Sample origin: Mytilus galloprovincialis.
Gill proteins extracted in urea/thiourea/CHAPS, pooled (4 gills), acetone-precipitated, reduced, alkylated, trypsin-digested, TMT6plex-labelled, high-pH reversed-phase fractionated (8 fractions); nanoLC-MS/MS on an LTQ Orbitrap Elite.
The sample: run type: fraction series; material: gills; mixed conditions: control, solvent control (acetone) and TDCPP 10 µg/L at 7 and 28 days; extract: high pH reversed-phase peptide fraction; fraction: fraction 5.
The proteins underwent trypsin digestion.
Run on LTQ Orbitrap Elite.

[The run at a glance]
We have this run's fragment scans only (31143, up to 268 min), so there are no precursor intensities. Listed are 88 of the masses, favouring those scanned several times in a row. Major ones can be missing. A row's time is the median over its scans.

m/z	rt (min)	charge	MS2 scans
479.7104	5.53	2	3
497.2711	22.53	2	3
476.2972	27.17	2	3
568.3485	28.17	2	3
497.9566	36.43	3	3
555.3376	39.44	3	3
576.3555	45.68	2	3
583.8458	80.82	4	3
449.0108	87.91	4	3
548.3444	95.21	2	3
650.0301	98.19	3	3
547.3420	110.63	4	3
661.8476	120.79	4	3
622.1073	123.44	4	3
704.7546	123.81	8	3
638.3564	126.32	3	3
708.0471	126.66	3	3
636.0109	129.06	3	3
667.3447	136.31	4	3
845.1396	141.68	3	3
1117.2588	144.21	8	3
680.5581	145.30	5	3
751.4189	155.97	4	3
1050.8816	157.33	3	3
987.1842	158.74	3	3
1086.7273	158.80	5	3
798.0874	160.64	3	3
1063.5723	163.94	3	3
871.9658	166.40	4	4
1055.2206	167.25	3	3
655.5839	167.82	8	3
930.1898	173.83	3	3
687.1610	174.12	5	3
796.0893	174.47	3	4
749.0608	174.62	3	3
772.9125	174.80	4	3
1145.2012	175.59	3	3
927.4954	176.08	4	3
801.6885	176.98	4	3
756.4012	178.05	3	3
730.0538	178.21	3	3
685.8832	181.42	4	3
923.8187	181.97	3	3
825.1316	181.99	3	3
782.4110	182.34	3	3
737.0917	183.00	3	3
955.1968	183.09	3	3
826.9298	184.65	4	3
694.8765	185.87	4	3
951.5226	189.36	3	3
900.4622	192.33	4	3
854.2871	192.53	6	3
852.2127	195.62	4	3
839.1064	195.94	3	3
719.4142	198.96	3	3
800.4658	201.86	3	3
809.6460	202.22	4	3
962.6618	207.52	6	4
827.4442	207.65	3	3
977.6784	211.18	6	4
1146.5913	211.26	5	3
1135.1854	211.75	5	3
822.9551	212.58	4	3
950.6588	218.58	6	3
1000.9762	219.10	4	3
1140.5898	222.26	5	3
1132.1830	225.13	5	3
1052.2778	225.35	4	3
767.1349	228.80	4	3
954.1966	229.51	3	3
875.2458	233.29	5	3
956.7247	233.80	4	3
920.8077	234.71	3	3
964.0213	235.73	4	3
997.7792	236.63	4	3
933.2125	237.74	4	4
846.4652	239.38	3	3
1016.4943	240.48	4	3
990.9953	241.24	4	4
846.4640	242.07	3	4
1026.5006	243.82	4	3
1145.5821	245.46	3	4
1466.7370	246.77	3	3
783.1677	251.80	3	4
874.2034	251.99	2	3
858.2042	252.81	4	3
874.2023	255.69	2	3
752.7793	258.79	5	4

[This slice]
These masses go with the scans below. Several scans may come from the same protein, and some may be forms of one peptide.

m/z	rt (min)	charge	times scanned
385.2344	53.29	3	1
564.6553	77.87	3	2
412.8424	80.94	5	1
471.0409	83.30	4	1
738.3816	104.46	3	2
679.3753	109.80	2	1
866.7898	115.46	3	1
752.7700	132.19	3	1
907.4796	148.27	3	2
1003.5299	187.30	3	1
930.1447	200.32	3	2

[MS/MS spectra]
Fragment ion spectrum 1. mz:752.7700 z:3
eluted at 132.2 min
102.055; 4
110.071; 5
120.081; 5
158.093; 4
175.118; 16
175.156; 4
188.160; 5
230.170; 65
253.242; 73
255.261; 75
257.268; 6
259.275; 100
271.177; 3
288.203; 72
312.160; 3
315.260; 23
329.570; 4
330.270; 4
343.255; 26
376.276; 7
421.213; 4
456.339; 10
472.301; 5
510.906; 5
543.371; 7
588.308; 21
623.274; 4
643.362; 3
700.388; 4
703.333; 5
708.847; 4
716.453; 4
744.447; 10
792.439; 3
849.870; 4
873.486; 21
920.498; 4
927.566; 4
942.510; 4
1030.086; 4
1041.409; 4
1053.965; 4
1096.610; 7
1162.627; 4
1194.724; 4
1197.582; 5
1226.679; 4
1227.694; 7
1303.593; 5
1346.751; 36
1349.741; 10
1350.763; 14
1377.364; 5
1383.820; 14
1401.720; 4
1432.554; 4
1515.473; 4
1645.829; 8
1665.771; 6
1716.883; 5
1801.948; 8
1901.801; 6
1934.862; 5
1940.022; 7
Annotation: y(2) (288.203), whole tag (230.170), b(1) (343.255), a(1) (315.260), b(6) (873.486), y(5) (588.308), y(1) (175.118), y(10) (1383.820), b(2) (456.339), b(5) (744.447), b(3) (543.371), y(6) (703.333), y(1)-NH3 (158.093), imm E (102.055), a(5) (716.453), y(2)-NH3 (271.177)
Possible peptides:
* [TMT6plex]-ILSSNEPLLK[TMT6plex]DNADLR: 99%

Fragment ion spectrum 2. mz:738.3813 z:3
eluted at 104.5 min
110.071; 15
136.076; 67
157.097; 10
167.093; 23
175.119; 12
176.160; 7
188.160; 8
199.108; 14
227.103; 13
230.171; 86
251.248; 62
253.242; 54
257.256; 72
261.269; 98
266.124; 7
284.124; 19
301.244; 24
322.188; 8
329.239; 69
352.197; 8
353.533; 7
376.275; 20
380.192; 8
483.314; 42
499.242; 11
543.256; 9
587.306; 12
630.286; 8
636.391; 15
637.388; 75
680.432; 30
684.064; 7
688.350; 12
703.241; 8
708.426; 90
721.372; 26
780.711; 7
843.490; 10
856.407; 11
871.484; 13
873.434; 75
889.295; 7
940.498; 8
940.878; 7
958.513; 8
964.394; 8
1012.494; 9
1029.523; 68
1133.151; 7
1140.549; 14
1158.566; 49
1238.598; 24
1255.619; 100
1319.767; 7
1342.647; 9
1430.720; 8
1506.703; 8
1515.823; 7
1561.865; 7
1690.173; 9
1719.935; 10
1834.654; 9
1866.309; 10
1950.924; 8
Annotation: none made
Possible peptides: no peptide assigned

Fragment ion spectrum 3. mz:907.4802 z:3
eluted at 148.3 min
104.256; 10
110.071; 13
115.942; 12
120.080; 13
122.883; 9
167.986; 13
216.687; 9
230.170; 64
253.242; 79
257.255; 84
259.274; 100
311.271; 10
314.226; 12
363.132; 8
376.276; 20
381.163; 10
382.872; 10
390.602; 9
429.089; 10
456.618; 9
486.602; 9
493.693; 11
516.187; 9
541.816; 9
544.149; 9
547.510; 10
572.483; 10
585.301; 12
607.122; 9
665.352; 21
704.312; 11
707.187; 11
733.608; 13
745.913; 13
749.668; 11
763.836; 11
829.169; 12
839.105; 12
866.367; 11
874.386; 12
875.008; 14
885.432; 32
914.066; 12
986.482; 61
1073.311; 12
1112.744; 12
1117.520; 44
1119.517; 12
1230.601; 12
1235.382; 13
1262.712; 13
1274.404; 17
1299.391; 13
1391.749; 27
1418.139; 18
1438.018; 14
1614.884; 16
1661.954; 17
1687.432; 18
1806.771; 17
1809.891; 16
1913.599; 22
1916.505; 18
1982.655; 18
Annotation: whole tag (230.170), y(6) (986.482), y(7) (1117.520), y(5) (885.432), b(8) (1391.749), y(3) (665.352), y(1) (376.276), b(7) (1262.712), b(9) 2+ (745.913), imm F (120.080), y(8) (1230.601)
Possible peptides:
* [TMT6plex]-K[TMT6plex]FLQDGDEVIMTGYC[Carbamidomethyl]EK[TMT6plex]: 98%

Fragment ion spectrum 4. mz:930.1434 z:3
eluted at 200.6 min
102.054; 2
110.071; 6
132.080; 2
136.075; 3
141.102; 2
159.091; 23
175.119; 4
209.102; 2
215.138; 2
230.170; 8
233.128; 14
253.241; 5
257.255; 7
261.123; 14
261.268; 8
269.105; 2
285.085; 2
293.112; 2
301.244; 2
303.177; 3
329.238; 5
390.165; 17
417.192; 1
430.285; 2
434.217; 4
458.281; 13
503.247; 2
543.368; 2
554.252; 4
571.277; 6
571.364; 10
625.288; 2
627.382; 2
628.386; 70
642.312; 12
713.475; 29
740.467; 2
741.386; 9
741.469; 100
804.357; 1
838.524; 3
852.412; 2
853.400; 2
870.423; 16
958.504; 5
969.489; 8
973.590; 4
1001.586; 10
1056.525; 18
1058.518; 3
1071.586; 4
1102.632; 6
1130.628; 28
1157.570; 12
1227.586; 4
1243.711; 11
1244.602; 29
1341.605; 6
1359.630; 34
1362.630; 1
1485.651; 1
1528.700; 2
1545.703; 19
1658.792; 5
Annotation: b(5) (741.469), b(4) (628.386), y(12) (1359.630), a(5) (713.475), y(11) (1244.602), b(8) (1130.628), imm W (159.091), y(13) (1545.703), y(9) (1056.525), int(PYE) (390.165), y(7) (870.423), int(PY-CO) (233.128), int(PY) (261.123), b(2) (458.281), y(10) (1157.570), y(5) (642.312), b(9) (1243.711), b(3) (571.364), b(7) (1001.586), y(6) (741.386), y(8) (969.489), whole tag (230.170), y(4) (571.277), a(8) (1102.632), imm H (110.071), b(1) (329.238), y(14) (1658.792), y(11)-NH3 (1227.586), y(4)-NH3 (554.252), y(1) (175.119), y(3) (434.217), a(7) (973.590), imm Y (136.075), y(2) (303.177), b(6) (838.524), a(1) (301.244), a(3) (543.368), int(HM) (269.105), y(7)-NH3 (853.400), int(AH) (209.102), int(IPYE) (503.247), y(7)-H2O (852.412), imm E (102.054), int(YE) (293.112), y(5)-NH3 (625.288), a(2) (430.285), y(3)-NH3 (417.192), int(PYELWD) (804.357)
Possible peptides:
* [TMT6plex]-VELGIPYELWDSTSVEVAHMQR: 99%

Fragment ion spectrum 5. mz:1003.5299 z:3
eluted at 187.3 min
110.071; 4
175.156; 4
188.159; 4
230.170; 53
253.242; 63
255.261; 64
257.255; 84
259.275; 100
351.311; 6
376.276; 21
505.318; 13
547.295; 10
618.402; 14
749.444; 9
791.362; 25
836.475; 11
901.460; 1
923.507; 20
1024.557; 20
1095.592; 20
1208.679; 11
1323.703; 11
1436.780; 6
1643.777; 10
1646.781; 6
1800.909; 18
Annotation: whole tag (230.170), b(5) (791.362), y(1) (376.276), y(8) (1095.592), y(7) (1024.557), y(6) (923.507), b(11) (1800.909), y(3) (618.402), y(2) (505.318), y(5) (836.475), y(10) (1323.703), y(9) (1208.679), b(3) (547.295), y(4) (749.444), y(11) (1436.780)
Possible peptides:
* [TMT6plex]-TTDEDK[TMT6plex]FNYLDLATSSMLEK[TMT6plex]: 99%

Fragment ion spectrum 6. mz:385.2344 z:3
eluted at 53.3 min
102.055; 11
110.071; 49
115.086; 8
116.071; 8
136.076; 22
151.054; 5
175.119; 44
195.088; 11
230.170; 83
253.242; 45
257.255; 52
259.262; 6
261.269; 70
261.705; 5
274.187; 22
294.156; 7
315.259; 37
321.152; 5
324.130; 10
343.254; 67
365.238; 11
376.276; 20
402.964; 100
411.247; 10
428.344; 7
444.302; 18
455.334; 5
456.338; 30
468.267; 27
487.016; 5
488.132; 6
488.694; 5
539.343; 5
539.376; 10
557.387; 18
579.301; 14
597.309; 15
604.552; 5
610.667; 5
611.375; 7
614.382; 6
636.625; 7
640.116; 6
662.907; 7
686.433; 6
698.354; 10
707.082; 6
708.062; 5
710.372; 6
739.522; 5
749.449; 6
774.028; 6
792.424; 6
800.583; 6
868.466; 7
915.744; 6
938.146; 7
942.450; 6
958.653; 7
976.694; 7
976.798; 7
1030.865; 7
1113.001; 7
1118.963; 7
Annotation: whole tag (230.170), b(1) (343.254), imm H (110.071), y(1) (175.119), a(1) (315.259), b(2) (456.338), y(4) (468.267), y(2) (274.187), b(3) (557.387), y(5) (597.309), y(5)-H2O (579.301), imm E (102.055), y(6) (698.354), b(3)-H2O (539.376), y(3) (411.247), int(EGH) (324.130), a(2) (428.344), int(GHV) (294.156), b(4) (686.433)
Possible peptides:
* [TMT6plex]-LITEGHVR: 99%

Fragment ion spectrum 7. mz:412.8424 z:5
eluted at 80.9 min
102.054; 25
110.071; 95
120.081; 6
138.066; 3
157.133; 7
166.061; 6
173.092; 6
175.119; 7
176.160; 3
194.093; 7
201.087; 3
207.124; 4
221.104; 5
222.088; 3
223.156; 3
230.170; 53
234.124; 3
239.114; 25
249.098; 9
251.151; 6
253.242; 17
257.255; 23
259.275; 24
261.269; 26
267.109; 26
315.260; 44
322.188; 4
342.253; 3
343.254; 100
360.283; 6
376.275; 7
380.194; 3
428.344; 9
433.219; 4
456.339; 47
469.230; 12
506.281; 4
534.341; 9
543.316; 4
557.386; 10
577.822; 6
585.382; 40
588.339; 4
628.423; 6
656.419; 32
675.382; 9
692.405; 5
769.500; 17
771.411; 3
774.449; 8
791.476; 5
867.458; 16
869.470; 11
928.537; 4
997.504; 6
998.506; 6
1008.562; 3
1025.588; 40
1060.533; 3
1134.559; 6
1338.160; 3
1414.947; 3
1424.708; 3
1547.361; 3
Annotation: b(1) (343.254), imm H (110.071), whole tag (230.170), b(2) (456.339), a(1) (315.260), y(6) (1025.588), b(3) (585.382), b(4) (656.419), int(HE) (267.109), imm E (102.054), int(HE-CO) (239.114), b(5) (769.500), a(3) (557.386), int(HE-H2O) (249.098), y(3)-NH3 (675.382), a(2) (428.344), y(4)-NH3 (774.449), y(1) (175.119), a(4) (628.423), int(IH) (251.151), y(7) 2+ (577.822), int(EA-CO) (173.092), y(4) (791.476), y(3) (692.405), int(AIH) (322.188), y(5) (928.537), int(EA) (201.087), int(IHE) (380.194), int(IH-CO) (223.156), y(6)-NH3 (1008.562)
Possible peptides:
* [TMT6plex]-LIEAIHEPHVC[Carbamidomethyl]K[TMT6plex]R: 99%

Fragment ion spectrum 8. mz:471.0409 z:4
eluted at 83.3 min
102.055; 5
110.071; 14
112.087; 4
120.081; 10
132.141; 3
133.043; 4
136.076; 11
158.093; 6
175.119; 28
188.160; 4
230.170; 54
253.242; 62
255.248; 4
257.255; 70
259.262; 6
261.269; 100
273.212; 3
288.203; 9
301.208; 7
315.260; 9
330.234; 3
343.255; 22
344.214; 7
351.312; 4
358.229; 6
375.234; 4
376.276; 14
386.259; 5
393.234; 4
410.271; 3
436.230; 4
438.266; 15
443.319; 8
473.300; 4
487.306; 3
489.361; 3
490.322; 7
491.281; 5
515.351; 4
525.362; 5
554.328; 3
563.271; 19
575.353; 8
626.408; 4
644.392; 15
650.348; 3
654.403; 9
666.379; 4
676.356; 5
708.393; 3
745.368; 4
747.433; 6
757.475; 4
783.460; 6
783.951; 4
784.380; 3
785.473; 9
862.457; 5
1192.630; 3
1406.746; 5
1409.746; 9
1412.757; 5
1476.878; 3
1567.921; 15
Annotation: whole tag (230.170), y(1) (175.119), y(3)-NH3 (644.392), imm Y (136.076), y(1)-NH3 (158.093), imm E (102.055), imm R-NH3 (112.087), b(1) (393.234), y(4)-NH3 (757.475), y(2)-NH3 (515.351), b(7)-H2O 2+ (666.379), b(5) 2+ (554.328)
Possible peptides:
* [TMT6plex]-YK[TMT6plex]DELIEK[TMT6plex]R: 60%
* another sequence or form: 40%

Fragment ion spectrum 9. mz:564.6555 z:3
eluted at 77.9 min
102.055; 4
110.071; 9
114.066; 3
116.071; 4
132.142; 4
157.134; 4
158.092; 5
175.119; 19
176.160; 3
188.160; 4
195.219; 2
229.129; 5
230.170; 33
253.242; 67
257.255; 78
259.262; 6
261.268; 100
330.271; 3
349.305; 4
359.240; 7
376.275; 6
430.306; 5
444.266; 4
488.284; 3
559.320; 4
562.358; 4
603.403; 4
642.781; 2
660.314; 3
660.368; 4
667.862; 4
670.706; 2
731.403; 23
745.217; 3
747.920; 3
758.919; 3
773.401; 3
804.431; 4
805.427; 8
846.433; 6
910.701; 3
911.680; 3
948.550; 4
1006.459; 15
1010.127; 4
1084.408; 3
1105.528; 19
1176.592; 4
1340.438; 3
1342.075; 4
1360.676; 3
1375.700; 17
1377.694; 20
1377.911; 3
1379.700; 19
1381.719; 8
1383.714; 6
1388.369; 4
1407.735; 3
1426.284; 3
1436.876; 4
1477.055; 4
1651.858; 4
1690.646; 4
Annotation: whole tag (230.170), y(7) (731.403), y(1) (175.119), y(10) (1105.528), y(9) (1006.459), y(3) (359.240), y(8) (846.433), y(1)-NH3 (158.092), y(2)-NH3 (229.129), y(6) (660.368), y(5) (559.320), imm E (102.055), y(4) (488.284)
Possible peptides:
* [TMT6plex]-K[TMT6plex]VC[Carbamidomethyl]DATAELAR: 99%

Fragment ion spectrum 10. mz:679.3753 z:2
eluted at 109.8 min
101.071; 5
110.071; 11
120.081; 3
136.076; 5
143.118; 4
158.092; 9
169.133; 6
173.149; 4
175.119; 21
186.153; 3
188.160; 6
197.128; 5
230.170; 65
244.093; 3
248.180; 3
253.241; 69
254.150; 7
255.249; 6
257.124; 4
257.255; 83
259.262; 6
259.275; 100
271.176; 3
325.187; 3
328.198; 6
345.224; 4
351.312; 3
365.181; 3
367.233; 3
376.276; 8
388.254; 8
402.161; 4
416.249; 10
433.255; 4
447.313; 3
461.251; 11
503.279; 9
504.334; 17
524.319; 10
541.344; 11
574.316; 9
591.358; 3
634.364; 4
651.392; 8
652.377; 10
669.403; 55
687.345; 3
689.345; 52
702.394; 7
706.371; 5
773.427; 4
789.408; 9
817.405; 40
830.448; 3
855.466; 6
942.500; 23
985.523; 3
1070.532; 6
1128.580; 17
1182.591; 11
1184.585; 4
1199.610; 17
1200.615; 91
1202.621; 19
Annotation: whole tag (230.170), y(6) (669.403), b(4) (689.345), b(5) (817.405), y(9) (942.500), y(1) (175.119), y(5) (541.344), y(5)-NH3 (524.319), b(1) (416.249), y(6)-NH3 (652.377), b(2) (503.279), b(3) (574.316), a(5) (789.408), y(1)-NH3 (158.092), a(1) (388.254), int(PVG) (254.150), y(3)-NH3 (328.198), y(8) (855.466), imm Q (101.071), y(3) (345.224), int(SADQ) (402.161), int(PVGL) (367.233), y(5) 2+ (271.176), int(QPV) (325.187)
Possible peptides:
* [TMT6plex]-WSADQPVGLR: 99%

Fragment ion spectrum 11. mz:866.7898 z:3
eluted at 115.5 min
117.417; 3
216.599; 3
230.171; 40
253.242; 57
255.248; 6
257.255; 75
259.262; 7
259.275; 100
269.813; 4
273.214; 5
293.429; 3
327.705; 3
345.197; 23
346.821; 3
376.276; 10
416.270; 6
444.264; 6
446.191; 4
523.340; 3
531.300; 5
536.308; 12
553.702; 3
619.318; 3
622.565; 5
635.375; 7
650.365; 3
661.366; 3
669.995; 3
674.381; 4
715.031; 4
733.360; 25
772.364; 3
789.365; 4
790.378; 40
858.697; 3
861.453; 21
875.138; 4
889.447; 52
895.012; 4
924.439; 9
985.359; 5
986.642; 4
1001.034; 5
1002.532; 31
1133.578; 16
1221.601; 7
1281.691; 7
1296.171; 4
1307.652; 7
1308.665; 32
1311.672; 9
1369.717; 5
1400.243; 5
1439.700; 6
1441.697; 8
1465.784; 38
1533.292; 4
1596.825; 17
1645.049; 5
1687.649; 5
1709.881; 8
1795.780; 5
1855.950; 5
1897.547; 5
Annotation: b(7) (889.447), whole tag (230.171), b(6) (790.378), y(8) (1465.784), b(8) (1002.532), b(5) (733.360), b(1) (345.197), a(7) (861.453), y(9) (1596.825), b(9) (1133.578), y(2) (536.308), y(1) (376.276), y(5) (924.439), y(6) (1281.691), y(3) (635.375), b(2) (444.264), a(2) (416.270), b(3) (531.300), b(6)-H2O (772.364)
Possible peptides:
* [TMT6plex]-DVSSDGVIMPSK[TMT6plex]C[Carbamidomethyl]EVC[Carbamidomethyl]K[TMT6plex]: 99%

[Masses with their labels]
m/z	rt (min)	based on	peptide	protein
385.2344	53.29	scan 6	[TMT6plex]-LITEGHVR	Probable glutamine--tRNA ligase (A0A8B6FWA8)
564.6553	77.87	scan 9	[TMT6plex]-K[TMT6plex]VC[Carbamidomethyl]DATAELAR	Importin-5 (A0A8B6ET20)
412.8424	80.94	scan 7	[TMT6plex]-LIEAIHEPHVC[Carbamidomethyl]K[TMT6plex]R	CCHC-type domain-containing protein (A0A8B6F950)
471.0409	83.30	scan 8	[TMT6plex]-YK[TMT6plex]DELIEK[TMT6plex]R (uncertain)	Probable glutamine--tRNA ligase (A0A8B6FWA8), if the peptide is right
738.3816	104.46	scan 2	no label	-
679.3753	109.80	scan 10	[TMT6plex]-WSADQPVGLR	Probable glutamine--tRNA ligase (A0A8B6FWA8)
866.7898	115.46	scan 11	[TMT6plex]-DVSSDGVIMPSK[TMT6plex]C[Carbamidomethyl]EVC[Carbamidomethyl]K[TMT6plex]	CCHC-type domain-containing protein (A0A8B6F950)
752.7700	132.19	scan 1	[TMT6plex]-ILSSNEPLLK[TMT6plex]DNADLR	Fumarylacetoacetase (A0A8B6HBA9)
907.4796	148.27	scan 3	[TMT6plex]-K[TMT6plex]FLQDGDEVIMTGYC[Carbamidomethyl]EK[TMT6plex]	Fumarylacetoacetase (A0A8B6HBA9)
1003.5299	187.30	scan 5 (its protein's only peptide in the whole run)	[TMT6plex]-TTDEDK[TMT6plex]FNYLDLATSSMLEK[TMT6plex]	Eukaryotic translation initiation factor 3 subunit H (A0A8B6CXE3) (rests on one peptide)
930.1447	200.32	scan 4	[TMT6plex]-VELGIPYELWDSTSVEVAHMQR	CCHC-type domain-containing protein (A0A8B6F950)

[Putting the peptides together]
- Scans 1 and 3: 2 peptides of Fumarylacetoacetase (MGAL_10B012253, A0A8B6HBA9). These scans cover residues 88-103 and 387-403 of its 424 residues.
- Scans 4, 7 and 11: 3 peptides of CCHC-type domain-containing protein (MGAL_10B061343, A0A8B6F950). These scans cover residues 24-40, 83-95 and 132-153 of its 544 residues.
- Scans 6 and 10: 2 peptides of Probable glutamine--tRNA ligase (MGAL_10B092239B, A0A8B6FWA8). These scans cover residues 518-525 and 646-655 of its 851 residues. Scan 8 may belong here too.